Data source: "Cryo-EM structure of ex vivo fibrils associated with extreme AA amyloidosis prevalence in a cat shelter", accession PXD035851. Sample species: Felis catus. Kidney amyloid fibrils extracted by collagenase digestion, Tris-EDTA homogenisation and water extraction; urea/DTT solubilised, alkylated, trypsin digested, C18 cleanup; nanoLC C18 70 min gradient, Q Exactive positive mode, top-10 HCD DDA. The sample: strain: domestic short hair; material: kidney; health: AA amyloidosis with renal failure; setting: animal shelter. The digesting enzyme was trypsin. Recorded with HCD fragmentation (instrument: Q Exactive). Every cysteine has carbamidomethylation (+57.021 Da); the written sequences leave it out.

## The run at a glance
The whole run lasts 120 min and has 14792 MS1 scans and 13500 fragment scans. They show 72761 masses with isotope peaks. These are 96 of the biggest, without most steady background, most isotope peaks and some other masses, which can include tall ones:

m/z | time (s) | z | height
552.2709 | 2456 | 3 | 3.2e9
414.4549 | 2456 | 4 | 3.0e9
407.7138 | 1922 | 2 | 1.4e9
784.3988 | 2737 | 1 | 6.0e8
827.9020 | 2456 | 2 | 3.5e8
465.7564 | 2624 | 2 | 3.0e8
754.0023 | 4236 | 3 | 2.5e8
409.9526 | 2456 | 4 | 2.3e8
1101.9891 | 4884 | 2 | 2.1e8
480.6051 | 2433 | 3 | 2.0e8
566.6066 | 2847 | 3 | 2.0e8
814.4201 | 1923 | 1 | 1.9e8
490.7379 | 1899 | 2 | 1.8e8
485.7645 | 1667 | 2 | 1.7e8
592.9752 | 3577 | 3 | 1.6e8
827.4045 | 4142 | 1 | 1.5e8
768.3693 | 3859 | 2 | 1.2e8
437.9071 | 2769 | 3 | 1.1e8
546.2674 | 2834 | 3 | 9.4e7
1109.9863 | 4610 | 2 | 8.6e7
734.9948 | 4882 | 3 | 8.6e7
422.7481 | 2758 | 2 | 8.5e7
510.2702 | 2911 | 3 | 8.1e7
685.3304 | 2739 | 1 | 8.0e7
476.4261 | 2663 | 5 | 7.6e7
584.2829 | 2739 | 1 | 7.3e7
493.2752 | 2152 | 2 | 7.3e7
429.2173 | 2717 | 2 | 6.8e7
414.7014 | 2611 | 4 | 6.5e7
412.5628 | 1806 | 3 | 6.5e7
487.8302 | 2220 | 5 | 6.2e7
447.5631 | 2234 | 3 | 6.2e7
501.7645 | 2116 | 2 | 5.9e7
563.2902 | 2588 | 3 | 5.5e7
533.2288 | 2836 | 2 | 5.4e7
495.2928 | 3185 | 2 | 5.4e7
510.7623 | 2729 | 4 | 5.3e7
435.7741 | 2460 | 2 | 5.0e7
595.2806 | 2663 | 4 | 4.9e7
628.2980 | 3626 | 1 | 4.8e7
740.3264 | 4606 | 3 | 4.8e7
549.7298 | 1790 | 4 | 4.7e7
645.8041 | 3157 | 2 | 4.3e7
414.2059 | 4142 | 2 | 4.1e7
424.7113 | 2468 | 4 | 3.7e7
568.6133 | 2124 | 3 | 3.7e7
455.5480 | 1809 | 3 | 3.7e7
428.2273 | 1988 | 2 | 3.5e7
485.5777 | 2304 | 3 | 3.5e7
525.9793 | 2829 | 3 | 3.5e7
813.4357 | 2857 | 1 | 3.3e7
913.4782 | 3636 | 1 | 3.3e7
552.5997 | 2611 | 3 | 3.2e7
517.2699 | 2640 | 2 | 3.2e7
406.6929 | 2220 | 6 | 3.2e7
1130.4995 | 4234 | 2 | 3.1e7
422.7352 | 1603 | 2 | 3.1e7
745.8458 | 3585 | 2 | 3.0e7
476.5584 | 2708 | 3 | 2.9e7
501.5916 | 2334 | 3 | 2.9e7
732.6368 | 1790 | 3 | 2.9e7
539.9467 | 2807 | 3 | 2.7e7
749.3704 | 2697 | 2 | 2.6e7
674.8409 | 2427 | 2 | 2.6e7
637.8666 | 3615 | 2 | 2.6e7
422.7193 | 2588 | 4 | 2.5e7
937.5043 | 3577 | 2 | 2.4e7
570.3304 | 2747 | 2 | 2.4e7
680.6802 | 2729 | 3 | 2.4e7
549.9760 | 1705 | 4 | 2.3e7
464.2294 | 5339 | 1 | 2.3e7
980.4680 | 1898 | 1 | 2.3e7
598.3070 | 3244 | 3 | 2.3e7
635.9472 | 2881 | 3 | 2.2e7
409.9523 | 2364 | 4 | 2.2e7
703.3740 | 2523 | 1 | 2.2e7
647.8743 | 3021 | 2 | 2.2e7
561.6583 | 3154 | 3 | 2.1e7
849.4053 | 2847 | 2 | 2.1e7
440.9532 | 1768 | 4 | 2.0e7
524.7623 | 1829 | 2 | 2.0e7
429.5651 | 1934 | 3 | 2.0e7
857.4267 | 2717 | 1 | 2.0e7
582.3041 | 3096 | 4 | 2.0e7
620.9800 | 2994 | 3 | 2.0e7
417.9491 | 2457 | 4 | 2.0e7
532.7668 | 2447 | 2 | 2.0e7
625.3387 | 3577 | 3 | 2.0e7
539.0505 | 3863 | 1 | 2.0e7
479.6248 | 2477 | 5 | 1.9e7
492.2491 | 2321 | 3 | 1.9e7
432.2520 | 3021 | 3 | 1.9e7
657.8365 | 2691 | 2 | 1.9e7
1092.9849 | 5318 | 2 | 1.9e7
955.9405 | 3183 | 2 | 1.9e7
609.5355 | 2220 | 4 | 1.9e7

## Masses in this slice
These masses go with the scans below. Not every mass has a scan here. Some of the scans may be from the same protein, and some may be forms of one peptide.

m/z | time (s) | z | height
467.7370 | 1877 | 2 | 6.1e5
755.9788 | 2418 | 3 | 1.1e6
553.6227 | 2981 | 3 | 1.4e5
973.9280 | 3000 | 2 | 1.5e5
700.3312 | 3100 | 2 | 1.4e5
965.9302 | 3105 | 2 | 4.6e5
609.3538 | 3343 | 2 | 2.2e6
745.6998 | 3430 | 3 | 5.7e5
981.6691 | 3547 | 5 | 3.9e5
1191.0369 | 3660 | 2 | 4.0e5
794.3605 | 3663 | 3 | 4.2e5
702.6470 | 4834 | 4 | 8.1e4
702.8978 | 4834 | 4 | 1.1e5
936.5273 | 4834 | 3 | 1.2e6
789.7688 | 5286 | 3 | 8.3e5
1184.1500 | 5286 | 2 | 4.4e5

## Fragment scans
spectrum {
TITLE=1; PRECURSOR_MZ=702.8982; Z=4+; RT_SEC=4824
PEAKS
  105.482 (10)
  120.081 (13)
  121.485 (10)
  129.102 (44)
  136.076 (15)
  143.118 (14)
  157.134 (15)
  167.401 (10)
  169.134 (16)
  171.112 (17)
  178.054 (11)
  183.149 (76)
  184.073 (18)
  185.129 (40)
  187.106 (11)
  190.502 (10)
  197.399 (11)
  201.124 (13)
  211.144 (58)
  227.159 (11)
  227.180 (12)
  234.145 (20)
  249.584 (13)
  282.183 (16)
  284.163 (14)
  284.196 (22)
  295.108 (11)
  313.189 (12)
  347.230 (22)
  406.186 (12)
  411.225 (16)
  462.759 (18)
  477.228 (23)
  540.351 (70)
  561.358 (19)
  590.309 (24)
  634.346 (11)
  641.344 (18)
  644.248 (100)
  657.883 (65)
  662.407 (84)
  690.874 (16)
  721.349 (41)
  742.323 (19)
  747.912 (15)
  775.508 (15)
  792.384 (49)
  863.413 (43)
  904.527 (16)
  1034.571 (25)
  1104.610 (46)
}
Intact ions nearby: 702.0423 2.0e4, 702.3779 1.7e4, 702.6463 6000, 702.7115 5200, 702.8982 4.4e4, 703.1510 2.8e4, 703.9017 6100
Match: LAQKVPTADLEDVLPLAEEITTILSK selected as M+1, 99%
Source protein: Vitamin D-binding protein (GC, A0ABI7XRM3)
Fragment assignments: 129.102 (y1-H2O), 157.134 (a2), 185.129 (b2), 234.145 (y2), 282.183 (PLA internal), 313.189 (b3), 347.230 (y3), 411.225 (PLAE internal), 462.759 (b9 2+), 540.351 (b5), 561.358 (y5), 641.344 (b12 2+), 657.883 (y12 2+), 662.407 (y6), 690.874 (b13 2+), 775.508 (y7), 904.527 (y8), 1104.610 (y10)

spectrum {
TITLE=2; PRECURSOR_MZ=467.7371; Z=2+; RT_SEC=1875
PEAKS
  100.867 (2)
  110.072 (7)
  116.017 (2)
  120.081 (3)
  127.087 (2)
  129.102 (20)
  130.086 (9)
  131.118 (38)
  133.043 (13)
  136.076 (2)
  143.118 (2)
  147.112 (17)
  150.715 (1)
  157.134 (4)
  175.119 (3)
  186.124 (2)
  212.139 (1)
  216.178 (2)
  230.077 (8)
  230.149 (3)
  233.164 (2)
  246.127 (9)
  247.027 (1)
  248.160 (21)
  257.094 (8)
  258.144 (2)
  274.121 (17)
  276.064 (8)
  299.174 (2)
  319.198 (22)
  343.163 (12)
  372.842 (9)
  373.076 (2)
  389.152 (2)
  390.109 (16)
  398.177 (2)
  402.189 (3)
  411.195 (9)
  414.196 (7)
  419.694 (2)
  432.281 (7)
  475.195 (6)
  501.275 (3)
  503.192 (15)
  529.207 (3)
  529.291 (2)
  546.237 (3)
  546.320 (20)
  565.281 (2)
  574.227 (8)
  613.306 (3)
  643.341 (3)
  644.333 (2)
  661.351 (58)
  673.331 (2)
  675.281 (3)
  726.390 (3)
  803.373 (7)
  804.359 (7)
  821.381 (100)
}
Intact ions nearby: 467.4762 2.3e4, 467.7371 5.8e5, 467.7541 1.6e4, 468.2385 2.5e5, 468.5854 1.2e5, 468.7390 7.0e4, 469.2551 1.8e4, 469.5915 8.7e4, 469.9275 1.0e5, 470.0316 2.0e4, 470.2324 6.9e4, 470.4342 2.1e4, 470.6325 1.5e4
Match: ICDNLATK, 99%
Source protein: Vitamin D-binding protein (GC, A0ABI7XRM3)
Fragment assignments: 129.102 (y1-H2O), 130.086 (y1-NH3), 133.043 (C(cam) immonium), 147.112 (y1), 230.077 (DN internal), 230.149 (y2-H2O), 246.127 (a2), 248.160 (y2), 274.121 (b2), 276.064 (CD internal), 319.198 (y3), 343.163 (DNL internal), 389.152 (b3), 390.109 (CDN internal), 402.189 (y7-H2O 2+), 411.195 (y7 2+), 414.196 (DNLA internal), 432.281 (y4), 475.195 (a4), 503.192 (b4), 546.320 (y5), 643.341 (y6-H2O), 661.351 (y6), 803.373 (y7-H2O), 804.359 (y7-NH3), 821.381 (y7)

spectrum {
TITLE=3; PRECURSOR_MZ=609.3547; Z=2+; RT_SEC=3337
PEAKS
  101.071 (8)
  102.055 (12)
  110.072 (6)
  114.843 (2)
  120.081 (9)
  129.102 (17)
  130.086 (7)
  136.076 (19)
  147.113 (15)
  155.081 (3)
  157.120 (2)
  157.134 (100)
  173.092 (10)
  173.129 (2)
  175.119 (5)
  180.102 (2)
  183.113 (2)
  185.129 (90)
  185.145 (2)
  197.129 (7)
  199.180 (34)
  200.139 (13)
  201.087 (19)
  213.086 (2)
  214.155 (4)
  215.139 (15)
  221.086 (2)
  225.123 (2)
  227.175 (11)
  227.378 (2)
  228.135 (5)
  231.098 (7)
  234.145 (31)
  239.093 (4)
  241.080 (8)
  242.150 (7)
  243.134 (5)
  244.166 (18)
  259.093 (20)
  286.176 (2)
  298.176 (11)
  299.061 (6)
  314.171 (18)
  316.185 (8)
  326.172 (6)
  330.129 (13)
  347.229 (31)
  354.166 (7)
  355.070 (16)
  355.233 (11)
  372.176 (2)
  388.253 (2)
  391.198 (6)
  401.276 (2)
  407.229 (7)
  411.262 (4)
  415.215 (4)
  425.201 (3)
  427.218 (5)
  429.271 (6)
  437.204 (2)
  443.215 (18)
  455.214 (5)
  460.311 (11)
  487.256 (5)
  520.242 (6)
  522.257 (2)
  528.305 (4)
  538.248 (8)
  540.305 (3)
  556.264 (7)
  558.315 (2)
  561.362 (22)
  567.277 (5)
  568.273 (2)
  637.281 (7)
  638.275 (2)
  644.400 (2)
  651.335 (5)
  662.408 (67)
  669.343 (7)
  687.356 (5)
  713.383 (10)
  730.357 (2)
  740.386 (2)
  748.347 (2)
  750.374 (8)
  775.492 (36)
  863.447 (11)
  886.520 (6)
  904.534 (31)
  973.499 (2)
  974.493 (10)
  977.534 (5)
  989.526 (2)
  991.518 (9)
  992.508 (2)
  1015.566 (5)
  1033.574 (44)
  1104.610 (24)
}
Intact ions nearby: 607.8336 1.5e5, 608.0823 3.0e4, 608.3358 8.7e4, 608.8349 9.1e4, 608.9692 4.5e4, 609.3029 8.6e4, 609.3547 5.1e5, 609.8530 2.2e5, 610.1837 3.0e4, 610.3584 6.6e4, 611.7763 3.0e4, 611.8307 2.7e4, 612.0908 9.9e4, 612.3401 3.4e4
Match: LAEEITTILSK, 99%
Source protein: Vitamin D-binding protein (GC, A0ABI7XRM3)
Fragment assignments: 102.055 (E immonium), 129.102 (y1-H2O), 130.086 (y1-NH3), 147.113 (y1), 157.134 (a2), 173.092 (AE-CO internal), 185.129 (b2), 197.129 (IT-H2O internal), 199.180 (IL-CO internal), 201.087 (AE internal), 215.139 (IT internal), 225.123 (EI-H2O internal), 227.175 (IL internal), 231.098 (EE-CO internal), 234.145 (y2), 241.080 (EE-H2O internal), 243.134 (EI internal), 259.093 (EE internal), 286.176 (a3), 298.176 (ITT-H2O internal), 314.171 (b3), 316.185 (ITT internal), 330.129 (AEE internal), 347.229 (y3), 354.166 (EEI-H2O internal), 372.176 (EEI internal), 388.253 (y7 2+), 415.215 (a4), 425.201 (b4-H2O), 429.271 (ITTI internal), 443.215 (b4), 460.311 (y4), 561.362 (y5), 644.400 (y6-H2O), 662.408 (y6), 740.386 (b7-H2O), 775.492 (y7), 886.520 (y8-H2O), 904.534 (y8), 1015.566 (y9-H2O), 1033.574 (y9), 1104.610 (y10)

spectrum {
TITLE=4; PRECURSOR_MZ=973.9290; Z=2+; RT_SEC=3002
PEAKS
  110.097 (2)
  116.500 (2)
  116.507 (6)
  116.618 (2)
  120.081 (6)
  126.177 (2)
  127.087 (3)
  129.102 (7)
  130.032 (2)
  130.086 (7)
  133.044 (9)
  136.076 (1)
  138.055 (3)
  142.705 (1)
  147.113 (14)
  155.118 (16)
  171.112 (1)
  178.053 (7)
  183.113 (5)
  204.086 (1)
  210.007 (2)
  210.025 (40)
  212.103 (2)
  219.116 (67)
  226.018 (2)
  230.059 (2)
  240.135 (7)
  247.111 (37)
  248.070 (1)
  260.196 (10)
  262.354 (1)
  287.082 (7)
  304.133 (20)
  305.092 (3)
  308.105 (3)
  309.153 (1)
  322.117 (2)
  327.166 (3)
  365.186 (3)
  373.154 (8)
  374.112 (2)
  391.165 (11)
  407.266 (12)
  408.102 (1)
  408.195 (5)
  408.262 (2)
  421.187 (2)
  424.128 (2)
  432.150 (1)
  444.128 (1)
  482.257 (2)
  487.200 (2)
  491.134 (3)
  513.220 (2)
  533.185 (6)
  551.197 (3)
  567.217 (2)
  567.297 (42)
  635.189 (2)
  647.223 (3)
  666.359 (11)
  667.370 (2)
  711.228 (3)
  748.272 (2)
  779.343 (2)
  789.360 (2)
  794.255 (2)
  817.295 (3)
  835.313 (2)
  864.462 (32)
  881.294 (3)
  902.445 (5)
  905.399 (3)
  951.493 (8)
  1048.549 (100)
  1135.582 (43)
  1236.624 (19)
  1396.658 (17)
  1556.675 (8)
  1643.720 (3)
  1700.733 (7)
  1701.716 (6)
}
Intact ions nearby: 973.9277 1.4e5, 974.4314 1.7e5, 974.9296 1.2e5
Match: M(+15.99)VGSCCTSPSPTVCFLK, 99%
Source protein: Vitamin D-binding protein (GC, A0ABI7XRM3)
Fragment assignments: 120.081 (F immonium), 129.102 (y1-H2O), 130.086 (y1-NH3), 133.044 (C(cam) immonium), 147.113 (y1), 183.113 (b2-CH4SO), 219.116 (a2), 230.059 (SC-H2O internal), 240.135 (b3-CH4SO), 247.111 (b2), 248.070 (SC internal), 260.196 (y2), 287.082 (GSC-H2O internal), 304.133 (b3), 305.092 (GSC internal), 308.105 (CF internal), 327.166 (b4-CH4SO), 373.154 (b4-H2O), 391.165 (b4), 407.266 (y3), 408.102 (SCC internal), 421.187 (CFL internal), 482.257 (PSPTV internal), 487.200 (b5-CH4SO), 533.185 (b5-H2O), 551.197 (b5), 567.297 (y4), 647.223 (b6-CH4SO), 666.359 (y5), 711.228 (b6), 748.272 (b7-CH4SO), 794.255 (b7-H2O), 864.462 (y7), 881.294 (b8-H2O), 951.493 (y8), 1048.549 (y9), 1135.582 (y10), 1236.624 (y11), 1396.658 (y12), 1556.675 (y13), 1643.720 (y14), 1700.733 (y15)

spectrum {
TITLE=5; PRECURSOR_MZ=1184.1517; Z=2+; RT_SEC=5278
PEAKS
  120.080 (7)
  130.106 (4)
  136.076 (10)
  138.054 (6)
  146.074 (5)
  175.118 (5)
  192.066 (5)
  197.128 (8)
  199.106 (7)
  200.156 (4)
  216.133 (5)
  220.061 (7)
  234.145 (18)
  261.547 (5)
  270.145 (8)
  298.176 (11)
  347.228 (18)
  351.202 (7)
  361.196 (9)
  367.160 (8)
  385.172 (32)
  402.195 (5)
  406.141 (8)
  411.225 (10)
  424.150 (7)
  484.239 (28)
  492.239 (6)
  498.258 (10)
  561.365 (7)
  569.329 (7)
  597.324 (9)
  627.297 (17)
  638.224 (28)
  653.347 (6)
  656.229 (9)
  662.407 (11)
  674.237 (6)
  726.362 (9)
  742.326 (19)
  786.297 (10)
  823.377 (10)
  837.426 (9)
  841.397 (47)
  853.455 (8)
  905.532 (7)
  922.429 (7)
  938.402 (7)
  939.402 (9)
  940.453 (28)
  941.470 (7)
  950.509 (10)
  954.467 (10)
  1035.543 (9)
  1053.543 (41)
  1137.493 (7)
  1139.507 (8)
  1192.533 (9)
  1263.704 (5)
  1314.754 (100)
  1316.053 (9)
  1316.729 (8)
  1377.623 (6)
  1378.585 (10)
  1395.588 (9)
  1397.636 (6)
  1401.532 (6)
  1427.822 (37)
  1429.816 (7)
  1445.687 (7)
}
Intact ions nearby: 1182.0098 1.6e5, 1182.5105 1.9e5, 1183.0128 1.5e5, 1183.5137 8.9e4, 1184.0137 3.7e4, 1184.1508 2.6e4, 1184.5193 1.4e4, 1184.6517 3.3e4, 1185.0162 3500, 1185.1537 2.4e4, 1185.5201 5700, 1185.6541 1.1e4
Against scan 3, this peptide measures about 1149.59 Da heavier. Recurring here: scan 3's y2, y3, y5 and y6.
Match: VPTADLEDVLPLAEEITTILSK, 98%
Source protein: Vitamin D-binding protein (GC, A0ABI7XRM3)
Fragment assignments: 197.128 (b2), 199.106 (PT internal), 216.133 (y2-H2O), 234.145 (y2), 270.145 (PTA internal), 298.176 (b3), 347.228 (y3), 351.202 (b4-H2O), 385.172 (PTAD internal), 411.225 (PLAE internal), 484.239 (b5), 498.258 (PTADL internal), 561.365 (y5), 569.329 (a6), 597.324 (b6), 627.297 (PTADLE internal), 653.347 (PLAEEI internal), 662.407 (y6), 726.362 (b7), 823.377 (b8-H2O), 841.397 (b8), 940.453 (b9), 1035.543 (b10-H2O), 1053.543 (b10), 1314.754 (y12), 1316.729 (b13-H2O), 1427.822 (y13)

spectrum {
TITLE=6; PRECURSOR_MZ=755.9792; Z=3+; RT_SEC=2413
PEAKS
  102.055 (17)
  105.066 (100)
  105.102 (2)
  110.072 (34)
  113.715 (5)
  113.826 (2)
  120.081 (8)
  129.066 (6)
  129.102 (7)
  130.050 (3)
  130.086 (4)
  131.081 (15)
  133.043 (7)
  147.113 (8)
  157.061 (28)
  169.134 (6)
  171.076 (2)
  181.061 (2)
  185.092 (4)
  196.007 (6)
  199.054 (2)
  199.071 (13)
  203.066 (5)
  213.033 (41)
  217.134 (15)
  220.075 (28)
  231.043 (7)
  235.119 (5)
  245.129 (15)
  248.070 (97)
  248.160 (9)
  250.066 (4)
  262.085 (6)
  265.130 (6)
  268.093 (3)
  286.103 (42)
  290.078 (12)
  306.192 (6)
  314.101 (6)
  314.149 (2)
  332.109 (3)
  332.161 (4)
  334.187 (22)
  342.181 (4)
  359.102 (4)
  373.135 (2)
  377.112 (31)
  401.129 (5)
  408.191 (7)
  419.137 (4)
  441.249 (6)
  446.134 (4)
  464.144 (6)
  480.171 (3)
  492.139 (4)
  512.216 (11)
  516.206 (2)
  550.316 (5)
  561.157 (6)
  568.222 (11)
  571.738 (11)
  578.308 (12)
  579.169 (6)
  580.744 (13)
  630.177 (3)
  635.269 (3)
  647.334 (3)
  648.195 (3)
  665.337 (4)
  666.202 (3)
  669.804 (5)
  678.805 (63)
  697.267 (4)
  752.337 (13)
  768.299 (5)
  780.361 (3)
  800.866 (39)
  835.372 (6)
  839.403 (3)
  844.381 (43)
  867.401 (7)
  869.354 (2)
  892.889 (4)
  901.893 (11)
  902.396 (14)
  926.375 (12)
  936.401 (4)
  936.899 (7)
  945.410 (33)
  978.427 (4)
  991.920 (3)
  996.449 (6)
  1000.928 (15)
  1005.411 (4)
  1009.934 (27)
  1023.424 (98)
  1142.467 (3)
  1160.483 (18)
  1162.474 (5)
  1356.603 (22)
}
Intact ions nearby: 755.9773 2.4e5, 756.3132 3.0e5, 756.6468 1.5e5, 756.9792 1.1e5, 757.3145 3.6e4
Match: SCESDSPFPVHPGTAECCTK, 99%
Source protein: Vitamin D-binding protein (GC, A0ABI7XRM3)
Fragment assignments: 102.055 (E immonium), 110.072 (H immonium), 120.081 (F immonium), 129.102 (y1-H2O), 130.086 (y1-NH3), 133.043 (C(cam) immonium), 147.113 (y1), 185.092 (SP internal), 203.066 (SD internal), 217.134 (PF-CO internal), 220.075 (a2), 235.119 (HP internal), 245.129 (PF internal), 248.070 (b2), 248.160 (y2), 262.085 (CT internal), 290.078 (CE internal), 314.149 (SPF-H2O internal), 332.109 (ESD internal), 332.161 (SPF internal), 334.187 (PVH internal), 342.181 (PFP internal), 359.102 (b3-H2O), 377.112 (b3), 408.191 (y3), 441.249 (PFPV internal), 446.134 (b4-H2O), 464.144 (b4), 492.139 (CESD internal), 512.216 (y9 2+), 561.157 (b5-H2O), 568.222 (y4), 571.738 (y10-H2O 2+), 578.308 (PFPVH internal), 579.169 (b5), 580.744 (y10 2+), 648.195 (b6-H2O), 666.202 (b6), 669.804 (y12-H2O 2+), 678.805 (y12 2+), 697.267 (y5), 752.337 (y13 2+), 768.299 (y6), 800.866 (y14 2+), 835.372 (y15-H2O 2+), 844.381 (y15 2+), 869.354 (y7), 892.889 (y16-H2O 2+), 901.893 (y16 2+), 902.396 (y16 2+ 13C), 926.375 (y8), 936.401 (y17-H2O 2+), 936.899 (y17-NH3 2+), 945.410 (y17 2+), 1000.928 (y18-H2O 2+), 1005.411 (y9-H2O), 1009.934 (y18 2+), 1023.424 (y9), 1142.467 (y10-H2O), 1160.483 (y10), 1356.603 (y12)

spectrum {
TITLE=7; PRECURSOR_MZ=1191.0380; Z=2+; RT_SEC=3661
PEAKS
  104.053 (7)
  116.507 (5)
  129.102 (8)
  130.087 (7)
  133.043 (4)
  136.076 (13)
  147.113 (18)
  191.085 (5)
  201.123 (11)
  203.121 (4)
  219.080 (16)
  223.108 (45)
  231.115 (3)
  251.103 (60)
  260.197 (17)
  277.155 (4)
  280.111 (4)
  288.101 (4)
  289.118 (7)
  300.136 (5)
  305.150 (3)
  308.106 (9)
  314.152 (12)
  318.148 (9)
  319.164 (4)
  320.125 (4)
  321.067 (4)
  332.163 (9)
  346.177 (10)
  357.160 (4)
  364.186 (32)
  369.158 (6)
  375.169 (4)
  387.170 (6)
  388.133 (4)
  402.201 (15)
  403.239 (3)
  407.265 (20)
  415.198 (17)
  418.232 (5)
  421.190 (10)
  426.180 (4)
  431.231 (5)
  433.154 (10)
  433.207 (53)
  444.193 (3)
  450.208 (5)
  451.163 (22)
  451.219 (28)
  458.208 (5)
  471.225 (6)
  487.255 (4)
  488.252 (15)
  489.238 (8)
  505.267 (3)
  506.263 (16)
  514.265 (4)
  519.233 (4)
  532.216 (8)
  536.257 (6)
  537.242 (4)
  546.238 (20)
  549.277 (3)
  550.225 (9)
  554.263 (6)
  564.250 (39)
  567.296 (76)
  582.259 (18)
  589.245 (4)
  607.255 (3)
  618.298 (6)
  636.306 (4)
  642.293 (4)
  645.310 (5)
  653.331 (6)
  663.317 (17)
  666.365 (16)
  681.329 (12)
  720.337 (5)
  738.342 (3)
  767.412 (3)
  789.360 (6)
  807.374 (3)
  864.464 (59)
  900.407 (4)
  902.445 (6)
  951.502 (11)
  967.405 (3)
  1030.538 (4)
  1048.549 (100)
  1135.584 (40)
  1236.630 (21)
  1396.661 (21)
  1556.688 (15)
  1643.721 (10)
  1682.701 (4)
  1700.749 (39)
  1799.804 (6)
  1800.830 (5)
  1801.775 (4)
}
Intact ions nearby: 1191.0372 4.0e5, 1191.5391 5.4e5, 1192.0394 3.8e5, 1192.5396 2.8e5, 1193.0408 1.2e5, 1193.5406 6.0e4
Compared with scan 4, the neutral mass is about 434.22 Da heavier. The peaks in common include that scan's y8, y9, y10, y11, y12, y13, y14 and y15. Moved by the same mass: that scan's b2 to 681.329 (b6 here).
Match: SYLSMVGSCCTSPSPTVCFLK, 99%
Source protein: Vitamin D-binding protein (GC, A0ABI7XRM3)
Fragment assignments: 104.053 (M immonium), 129.102 (y1-H2O), 130.087 (y1-NH3), 133.043 (C(cam) immonium), 136.076 (Y immonium), 147.113 (y1), 191.085 (SM-CO internal), 201.123 (LS internal), 203.121 (MV-CO internal), 219.080 (SM internal), 223.108 (a2), 231.115 (MV internal), 251.103 (b2), 260.197 (y2), 277.155 (YL internal), 280.111 (CF-CO internal), 300.136 (SMV-H2O internal), 308.106 (CF internal), 314.152 (LSM-H2O internal), 318.148 (SMV internal), 321.067 (CC internal), 332.163 (LSM internal), 346.177 (b3-H2O), 364.186 (b3), 375.169 (SMVG internal), 407.265 (y3), 421.190 (CFL internal), 431.231 (LSMV internal), 433.207 (b4-H2O), 451.219 (b4), 458.208 (PTVC internal), 554.263 (a5), 564.250 (b5-H2O), 567.296 (y4), 582.259 (b5), 642.293 (PSPTVC internal), 653.331 (a6), 663.317 (b6-H2O), 666.365 (y5), 681.329 (b6), 720.337 (b7-H2O), 767.412 (y6), 807.374 (b8-H2O), 864.464 (y7), 900.407 (y16 2+), 951.502 (y8), 967.405 (b9-H2O), 1030.538 (y9-H2O), 1048.549 (y9), 1135.584 (y10), 1236.630 (y11), 1396.661 (y12), 1556.688 (y13), 1643.721 (y14), 1700.749 (y15), 1799.804 (y16)

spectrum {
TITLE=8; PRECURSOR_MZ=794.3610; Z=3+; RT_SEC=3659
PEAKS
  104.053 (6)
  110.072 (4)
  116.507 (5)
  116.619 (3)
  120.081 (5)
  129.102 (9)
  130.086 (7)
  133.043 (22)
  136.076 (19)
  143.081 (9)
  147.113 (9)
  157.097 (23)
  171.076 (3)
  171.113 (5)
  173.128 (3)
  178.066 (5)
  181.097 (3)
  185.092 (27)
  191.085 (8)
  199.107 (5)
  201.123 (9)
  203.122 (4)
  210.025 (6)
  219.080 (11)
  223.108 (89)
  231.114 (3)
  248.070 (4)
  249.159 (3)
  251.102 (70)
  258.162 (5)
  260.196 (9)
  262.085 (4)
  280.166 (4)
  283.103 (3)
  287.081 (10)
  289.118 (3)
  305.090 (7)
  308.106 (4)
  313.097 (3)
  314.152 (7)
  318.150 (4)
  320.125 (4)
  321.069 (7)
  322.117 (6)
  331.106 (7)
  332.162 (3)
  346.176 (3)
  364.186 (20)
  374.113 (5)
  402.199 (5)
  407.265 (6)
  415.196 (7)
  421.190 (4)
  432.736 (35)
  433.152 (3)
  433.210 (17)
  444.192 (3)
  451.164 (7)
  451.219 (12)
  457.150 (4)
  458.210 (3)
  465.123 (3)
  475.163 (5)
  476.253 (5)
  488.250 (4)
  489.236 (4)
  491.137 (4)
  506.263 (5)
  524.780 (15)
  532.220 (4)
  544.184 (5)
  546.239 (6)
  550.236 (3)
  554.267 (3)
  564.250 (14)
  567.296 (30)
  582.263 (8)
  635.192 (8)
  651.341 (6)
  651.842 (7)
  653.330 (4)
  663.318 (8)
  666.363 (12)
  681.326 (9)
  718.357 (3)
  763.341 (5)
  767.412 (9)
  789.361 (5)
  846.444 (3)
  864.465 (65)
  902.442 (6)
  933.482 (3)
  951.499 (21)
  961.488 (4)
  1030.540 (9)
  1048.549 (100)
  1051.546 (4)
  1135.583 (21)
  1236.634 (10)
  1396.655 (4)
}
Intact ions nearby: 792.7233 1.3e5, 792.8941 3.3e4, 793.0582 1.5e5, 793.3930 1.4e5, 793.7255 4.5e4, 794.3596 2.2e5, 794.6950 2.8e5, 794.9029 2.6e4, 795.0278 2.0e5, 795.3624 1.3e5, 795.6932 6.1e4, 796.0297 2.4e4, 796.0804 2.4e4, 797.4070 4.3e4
The same neutral mass as scan 7, at another charge and at about the same time. The peaks in common include scan 7's y5, y6, y7, y8, y9, y10, y11 and y12.
Match: SYLSMVGSCCTSPSPTVCFLK, 99%
Source protein: Vitamin D-binding protein (GC, A0ABI7XRM3)
Fragment assignments: 104.053 (M immonium), 120.081 (F immonium), 129.102 (y1-H2O), 130.086 (y1-NH3), 133.043 (C(cam) immonium), 136.076 (Y immonium), 147.113 (y1), 157.097 (VG internal), 171.113 (PT-CO internal), 173.128 (LS-CO internal), 181.097 (PT-H2O internal), 185.092 (SP internal), 191.085 (SM-CO internal), 199.107 (PT internal), 201.123 (LS internal), 203.122 (MV-CO internal), 219.080 (SM internal), 223.108 (a2), 231.114 (MV internal), 248.070 (SC internal), 251.102 (b2), 260.196 (y2), 262.085 (CT internal), 287.081 (GSC-H2O internal), 305.090 (GSC internal), 308.106 (CF internal), 314.152 (LSM-H2O internal), 318.150 (SMV internal), 321.069 (CC internal), 332.162 (LSM internal), 346.176 (b3-H2O), 364.186 (b3), 407.265 (y3), 421.190 (CFL internal), 432.736 (y7 2+), 433.210 (b4-H2O), 451.219 (b4), 458.210 (PTVC internal), 465.123 (GSCC internal), 476.253 (y8 2+), 524.780 (y9 2+), 554.267 (a5), 564.250 (b5-H2O), 567.296 (y4), 582.263 (b5), 653.330 (a6), 663.318 (b6-H2O), 666.363 (y5), 681.326 (b6), 718.357 (PTVCFL internal), 767.412 (y6), 864.465 (y7), 933.482 (y8-H2O), 951.499 (y8), 1030.540 (y9-H2O), 1048.549 (y9), 1135.583 (y10), 1236.634 (y11), 1396.655 (y12)

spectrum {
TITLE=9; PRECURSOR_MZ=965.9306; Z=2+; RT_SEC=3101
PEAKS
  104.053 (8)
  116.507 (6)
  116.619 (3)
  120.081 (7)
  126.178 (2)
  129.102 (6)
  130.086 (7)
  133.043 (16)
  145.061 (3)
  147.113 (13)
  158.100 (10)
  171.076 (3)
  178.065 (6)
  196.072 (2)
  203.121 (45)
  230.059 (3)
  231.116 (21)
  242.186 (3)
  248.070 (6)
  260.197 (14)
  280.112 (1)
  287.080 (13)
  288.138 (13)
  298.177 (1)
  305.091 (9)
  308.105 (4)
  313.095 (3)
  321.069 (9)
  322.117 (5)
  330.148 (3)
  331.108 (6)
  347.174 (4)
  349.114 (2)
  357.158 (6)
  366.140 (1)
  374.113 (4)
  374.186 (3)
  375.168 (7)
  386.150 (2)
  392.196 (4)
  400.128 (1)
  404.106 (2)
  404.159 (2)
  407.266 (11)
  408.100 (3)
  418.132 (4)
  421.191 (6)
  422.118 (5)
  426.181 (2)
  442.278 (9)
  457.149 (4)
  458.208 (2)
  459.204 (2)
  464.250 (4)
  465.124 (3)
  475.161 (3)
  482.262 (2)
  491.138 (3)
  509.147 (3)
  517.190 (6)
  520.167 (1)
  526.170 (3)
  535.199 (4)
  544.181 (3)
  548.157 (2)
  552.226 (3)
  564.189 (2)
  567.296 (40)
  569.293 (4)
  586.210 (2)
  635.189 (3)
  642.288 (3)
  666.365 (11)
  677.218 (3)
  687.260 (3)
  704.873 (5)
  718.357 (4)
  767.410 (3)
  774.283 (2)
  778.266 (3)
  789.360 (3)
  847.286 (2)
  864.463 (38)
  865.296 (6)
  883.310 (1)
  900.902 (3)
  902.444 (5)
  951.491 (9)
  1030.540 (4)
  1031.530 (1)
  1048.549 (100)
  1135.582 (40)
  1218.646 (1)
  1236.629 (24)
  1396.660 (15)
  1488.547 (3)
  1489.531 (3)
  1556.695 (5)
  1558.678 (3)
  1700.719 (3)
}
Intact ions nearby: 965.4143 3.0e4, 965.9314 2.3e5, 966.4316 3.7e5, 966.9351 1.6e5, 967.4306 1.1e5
Against scan 4, the neutral mass is about 16.00 Da lighter. The peaks in common include scan 4's y5, y7, y8, y9, y10, y11, y12 and y13. Shifted by that mass: that scan's b2 to 231.116, b3 to 288.138, b4 to 375.168, b5 to 535.199.
Match: MVGSCCTSPSPTVCFLK, 99%
Source protein: Vitamin D-binding protein (GC, A0ABI7XRM3)
Fragment assignments: 104.053 (M immonium), 120.081 (F immonium), 129.102 (y1-H2O), 130.086 (y1-NH3), 133.043 (C(cam) immonium), 145.061 (GS internal), 147.113 (y1), 203.121 (a2), 230.059 (SC-H2O internal), 231.116 (b2), 242.186 (y2-H2O), 248.070 (SC internal), 260.197 (y2), 280.112 (CF-CO internal), 287.080 (GSC-H2O internal), 288.138 (b3), 298.177 (PTV internal), 305.091 (GSC internal), 308.105 (CF internal), 321.069 (CC internal), 347.174 (a4), 357.158 (b4-H2O), 375.168 (b4), 404.106 (CCT-H2O internal), 404.159 (VGSC internal), 407.266 (y3), 408.100 (SCC internal), 421.191 (CFL internal), 422.118 (CCT internal), 458.208 (PTVC internal), 465.124 (GSCC internal), 482.262 (PSPTV internal), 509.147 (SCCT internal), 517.190 (b5-H2O), 535.199 (b5), 567.296 (y4), 642.288 (PSPTVC internal), 666.365 (y5), 677.218 (b6-H2O), 718.357 (PTVCFL internal), 767.410 (y6), 778.266 (b7-H2O), 864.463 (y7), 865.296 (b8-H2O), 883.310 (b8), 951.491 (y8), 1030.540 (y9-H2O), 1031.530 (y9-NH3), 1048.549 (y9), 1135.582 (y10), 1236.629 (y11), 1396.660 (y12), 1556.695 (y13)

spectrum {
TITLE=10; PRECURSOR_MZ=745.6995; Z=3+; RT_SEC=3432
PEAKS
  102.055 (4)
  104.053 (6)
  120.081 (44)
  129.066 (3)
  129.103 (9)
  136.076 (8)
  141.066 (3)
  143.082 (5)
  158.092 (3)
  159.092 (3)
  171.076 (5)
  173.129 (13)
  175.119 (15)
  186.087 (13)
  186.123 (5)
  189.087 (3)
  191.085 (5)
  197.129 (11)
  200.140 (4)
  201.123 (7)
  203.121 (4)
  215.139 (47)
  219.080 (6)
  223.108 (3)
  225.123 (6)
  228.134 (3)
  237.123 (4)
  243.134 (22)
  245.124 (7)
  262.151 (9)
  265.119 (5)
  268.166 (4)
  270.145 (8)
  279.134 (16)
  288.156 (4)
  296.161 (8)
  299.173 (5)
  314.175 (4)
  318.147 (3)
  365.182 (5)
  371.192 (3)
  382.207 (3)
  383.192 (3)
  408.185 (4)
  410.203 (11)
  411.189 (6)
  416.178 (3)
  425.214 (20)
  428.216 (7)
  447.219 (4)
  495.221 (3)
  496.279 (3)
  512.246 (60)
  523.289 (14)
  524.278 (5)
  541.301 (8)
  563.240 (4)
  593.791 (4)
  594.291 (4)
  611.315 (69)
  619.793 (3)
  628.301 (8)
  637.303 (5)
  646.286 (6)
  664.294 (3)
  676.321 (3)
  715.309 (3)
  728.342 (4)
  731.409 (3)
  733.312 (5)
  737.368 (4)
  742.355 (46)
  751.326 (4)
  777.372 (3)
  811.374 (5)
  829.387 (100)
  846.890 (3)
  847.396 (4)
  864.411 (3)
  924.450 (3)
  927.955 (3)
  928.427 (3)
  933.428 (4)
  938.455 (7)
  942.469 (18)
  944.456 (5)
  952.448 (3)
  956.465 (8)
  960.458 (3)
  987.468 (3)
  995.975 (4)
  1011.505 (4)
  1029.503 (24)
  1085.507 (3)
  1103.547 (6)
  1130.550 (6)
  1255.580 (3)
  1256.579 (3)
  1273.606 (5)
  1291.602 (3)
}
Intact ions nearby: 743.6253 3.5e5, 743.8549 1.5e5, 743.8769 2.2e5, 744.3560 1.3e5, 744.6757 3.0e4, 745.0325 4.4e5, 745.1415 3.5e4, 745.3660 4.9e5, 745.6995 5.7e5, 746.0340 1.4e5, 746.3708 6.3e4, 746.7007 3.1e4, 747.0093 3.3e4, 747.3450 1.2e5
Match: ELANLGKDDFTSLSMVSYSR selected as M+2, 99%
Source protein: Vitamin D-binding protein (GC, A0ABI7XRM3)
Fragment assignments: 102.055 (a1), 104.053 (M immonium), 120.081 (F immonium), 136.076 (Y immonium), 158.092 (y1-NH3), 171.076 (TS-H2O internal), 173.129 (SL-CO internal), 175.119 (y1), 186.087 (AN internal), 186.123 (GK internal), 189.087 (TS internal), 191.085 (SM-CO internal), 200.140 (NL-CO internal), 201.123 (SL internal), 215.139 (a2), 219.080 (SM internal), 225.123 (b2-H2O), 228.134 (NL internal), 243.134 (b2), 245.124 (y2-NH3), 262.151 (y2), 270.145 (SLS-H2O internal), 288.156 (SLS internal), 296.161 (b3-H2O), 299.173 (LAN internal), 314.175 (b3), 318.147 (SMV internal), 408.185 (y3-NH3), 410.203 (b4-H2O), 411.189 (b4-NH3), 416.178 (GKDD internal), 425.214 (y3), 428.216 (b4), 495.221 (y4-NH3), 512.246 (y4), 523.289 (b5-H2O), 541.301 (b5), 593.791 (b11-H2O 2+), 594.291 (y5-NH3), 611.315 (y5), 637.303 (b12-H2O 2+), 737.368 (b14-H2O 2+), 742.355 (y6), 811.374 (y7-H2O), 829.387 (y7), 846.890 (y15 2+), 847.396 (y15 2+ 13C), 938.455 (b9-H2O), 942.469 (y8), 956.465 (b9), 960.458 (y17 2+), 987.468 (y18-NH3 2+), 995.975 (y18 2+), 1029.503 (y9), 1103.547 (b10), 1130.550 (y10), 1273.606 (b12-H2O)

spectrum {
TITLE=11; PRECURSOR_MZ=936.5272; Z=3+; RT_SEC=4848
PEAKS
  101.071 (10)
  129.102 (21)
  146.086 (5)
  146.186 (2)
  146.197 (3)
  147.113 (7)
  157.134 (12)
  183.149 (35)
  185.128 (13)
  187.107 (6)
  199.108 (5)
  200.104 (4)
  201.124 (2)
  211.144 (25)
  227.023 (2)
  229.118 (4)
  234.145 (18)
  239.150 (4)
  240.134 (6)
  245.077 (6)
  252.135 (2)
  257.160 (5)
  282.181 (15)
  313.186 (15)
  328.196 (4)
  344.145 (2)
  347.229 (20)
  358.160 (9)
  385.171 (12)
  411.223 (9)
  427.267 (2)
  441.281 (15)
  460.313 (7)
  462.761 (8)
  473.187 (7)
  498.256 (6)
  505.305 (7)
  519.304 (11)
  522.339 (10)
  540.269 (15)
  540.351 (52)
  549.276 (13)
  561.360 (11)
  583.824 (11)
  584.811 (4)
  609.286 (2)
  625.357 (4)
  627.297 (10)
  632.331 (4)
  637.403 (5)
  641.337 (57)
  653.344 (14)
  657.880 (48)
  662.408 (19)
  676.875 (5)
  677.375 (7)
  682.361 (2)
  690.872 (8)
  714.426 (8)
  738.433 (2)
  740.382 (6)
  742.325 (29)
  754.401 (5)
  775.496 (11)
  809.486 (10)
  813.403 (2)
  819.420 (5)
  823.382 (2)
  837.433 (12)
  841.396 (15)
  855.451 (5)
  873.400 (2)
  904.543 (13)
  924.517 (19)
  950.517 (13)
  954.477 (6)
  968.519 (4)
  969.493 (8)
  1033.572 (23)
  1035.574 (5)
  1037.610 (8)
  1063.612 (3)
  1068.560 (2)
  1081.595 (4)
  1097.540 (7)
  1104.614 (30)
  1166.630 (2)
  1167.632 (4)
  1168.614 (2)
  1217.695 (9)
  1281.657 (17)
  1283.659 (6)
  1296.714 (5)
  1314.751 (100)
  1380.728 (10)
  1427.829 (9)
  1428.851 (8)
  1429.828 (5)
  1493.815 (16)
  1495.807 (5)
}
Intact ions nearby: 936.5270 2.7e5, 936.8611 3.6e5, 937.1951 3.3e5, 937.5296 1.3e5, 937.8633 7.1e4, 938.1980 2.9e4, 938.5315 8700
Against scan 5, the neutral mass is about 440.27 Da heavier. The peaks in common include scan 5's y2, y3, y5, y6, y12 and y13. Moved by the same mass: scan 5's b2 to 637.403 (b6 here), b5 to 924.517 (b9 here), b6 to 1037.610 (b10 here), b7 to 1166.630 (b11 here), b8 to 1281.657 (b12 here).
Match: LAQKVPTADLEDVLPLAEEITTILSK, 99%
Source protein: Vitamin D-binding protein (GC, A0ABI7XRM3)
Fragment assignments: 101.071 (Q immonium), 129.102 (y1-H2O), 147.113 (y1), 157.134 (a2), 183.149 (LP-CO internal), 185.128 (b2), 199.108 (PT internal), 200.104 (AQ internal), 201.124 (LS internal), 211.144 (LP internal), 229.118 (DL internal), 234.145 (y2), 245.077 (ED internal), 257.160 (QK internal), 282.181 (PLA internal), 313.186 (b3), 328.196 (AQK internal), 344.145 (EDV internal), 347.229 (y3), 358.160 (DLE internal), 385.171 (PTAD internal), 411.223 (PLAE internal), 427.267 (AQKV internal), 441.281 (b4), 460.313 (y4), 462.761 (b9 2+), 473.187 (DLED internal), 498.256 (PTADL internal), 519.304 (b10 2+), 522.339 (b5-H2O), 540.269 (PLAEE internal), 540.351 (b5), 561.360 (y5), 583.824 (b11 2+), 627.297 (PTADLE internal), 632.331 (b12-H2O 2+), 637.403 (b6), 641.337 (b12 2+), 657.880 (y12 2+), 662.408 (y6), 682.361 (b13-NH3 2+), 690.872 (b13 2+), 714.426 (y13 2+), 775.496 (y7), 809.486 (b8), 904.543 (y8), 924.517 (b9), 1033.572 (y9), 1035.574 (y19 2+), 1037.610 (b10), 1104.614 (y10), 1166.630 (b11), 1217.695 (y11), 1281.657 (b12), 1314.751 (y12), 1380.728 (b13), 1427.829 (y13), 1493.815 (b14)

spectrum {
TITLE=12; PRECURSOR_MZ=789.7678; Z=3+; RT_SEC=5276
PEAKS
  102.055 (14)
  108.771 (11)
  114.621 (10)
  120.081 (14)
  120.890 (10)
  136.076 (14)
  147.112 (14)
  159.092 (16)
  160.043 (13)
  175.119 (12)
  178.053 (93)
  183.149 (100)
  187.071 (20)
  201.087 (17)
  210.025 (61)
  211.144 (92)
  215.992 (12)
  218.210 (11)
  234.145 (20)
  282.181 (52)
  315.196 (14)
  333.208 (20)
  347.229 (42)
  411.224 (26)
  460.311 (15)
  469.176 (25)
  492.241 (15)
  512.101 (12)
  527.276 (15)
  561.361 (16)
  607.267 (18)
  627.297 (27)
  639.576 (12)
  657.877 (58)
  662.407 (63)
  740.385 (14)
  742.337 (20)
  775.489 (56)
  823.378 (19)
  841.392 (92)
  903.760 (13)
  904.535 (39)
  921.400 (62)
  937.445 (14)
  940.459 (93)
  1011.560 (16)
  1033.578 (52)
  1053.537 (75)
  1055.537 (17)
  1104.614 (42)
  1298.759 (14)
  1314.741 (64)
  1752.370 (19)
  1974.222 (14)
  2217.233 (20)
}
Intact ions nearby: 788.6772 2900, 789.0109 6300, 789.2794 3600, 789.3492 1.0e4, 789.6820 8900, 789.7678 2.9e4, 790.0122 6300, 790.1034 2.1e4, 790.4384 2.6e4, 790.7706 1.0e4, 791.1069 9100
Same neutral mass as scan 5, at another charge and at about the same time. The peaks in common include that scan's b8, b9, b10, y2, y3, y5, y6 and y12.
Match: VPTADLEDVLPLAEEITTILSK, 99%
Source protein: Vitamin D-binding protein (GC, A0ABI7XRM3)
Fragment assignments: 102.055 (E immonium), 147.112 (y1), 183.149 (LP-CO internal), 187.071 (AD internal), 201.087 (AE internal), 211.144 (LP internal), 234.145 (y2), 282.181 (PLA internal), 347.229 (y3), 411.224 (PLAE internal), 460.311 (y4), 561.361 (y5), 627.297 (PTADLE internal), 657.877 (y12 2+), 662.407 (y6), 775.489 (y7), 823.378 (b8-H2O), 841.392 (b8), 904.535 (y8), 940.459 (b9), 1033.578 (y9), 1053.537 (b10), 1104.614 (y10), 1314.741 (y12)

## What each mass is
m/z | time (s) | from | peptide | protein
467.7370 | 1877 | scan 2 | ICDNLATK | Vitamin D-binding protein (A0ABI7XRM3)
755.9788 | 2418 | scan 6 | SCESDSPFPVHPGTAECCTK | Vitamin D-binding protein (A0ABI7XRM3)
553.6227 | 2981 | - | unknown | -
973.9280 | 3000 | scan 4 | M(+15.99)VGSCCTSPSPTVCFLK | Vitamin D-binding protein (A0ABI7XRM3)
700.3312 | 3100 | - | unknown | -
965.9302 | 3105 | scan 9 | MVGSCCTSPSPTVCFLK | Vitamin D-binding protein (A0ABI7XRM3)
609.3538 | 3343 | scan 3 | LAEEITTILSK | Vitamin D-binding protein (A0ABI7XRM3)
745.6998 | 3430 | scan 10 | ELANLGKDDFTSLSMVSYSR selected as M+2 | Vitamin D-binding protein (A0ABI7XRM3)
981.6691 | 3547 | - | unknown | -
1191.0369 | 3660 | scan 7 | SYLSMVGSCCTSPSPTVCFLK | Vitamin D-binding protein (A0ABI7XRM3)
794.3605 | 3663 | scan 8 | SYLSMVGSCCTSPSPTVCFLK | Vitamin D-binding protein (A0ABI7XRM3)
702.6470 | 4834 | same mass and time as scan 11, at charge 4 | LAQKVPTADLEDVLPLAEEITTILSK | Vitamin D-binding protein (A0ABI7XRM3)
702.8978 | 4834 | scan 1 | LAQKVPTADLEDVLPLAEEITTILSK selected as M+1 | Vitamin D-binding protein (A0ABI7XRM3)
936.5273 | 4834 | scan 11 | LAQKVPTADLEDVLPLAEEITTILSK | Vitamin D-binding protein (A0ABI7XRM3)
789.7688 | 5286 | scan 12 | VPTADLEDVLPLAEEITTILSK | Vitamin D-binding protein (A0ABI7XRM3)
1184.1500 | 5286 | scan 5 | VPTADLEDVLPLAEEITTILSK | Vitamin D-binding protein (A0ABI7XRM3)

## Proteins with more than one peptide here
- Scans 1, 2, 3, 4, 5, 6, 7, 8, 9, 10, 11 and 12: 8 peptides of Vitamin D-binding protein (GC, A0ABI7XRM3). These scans cover residues 31-50, 95-114, 181-201, 239-264 and 285-292 of its 474 residues.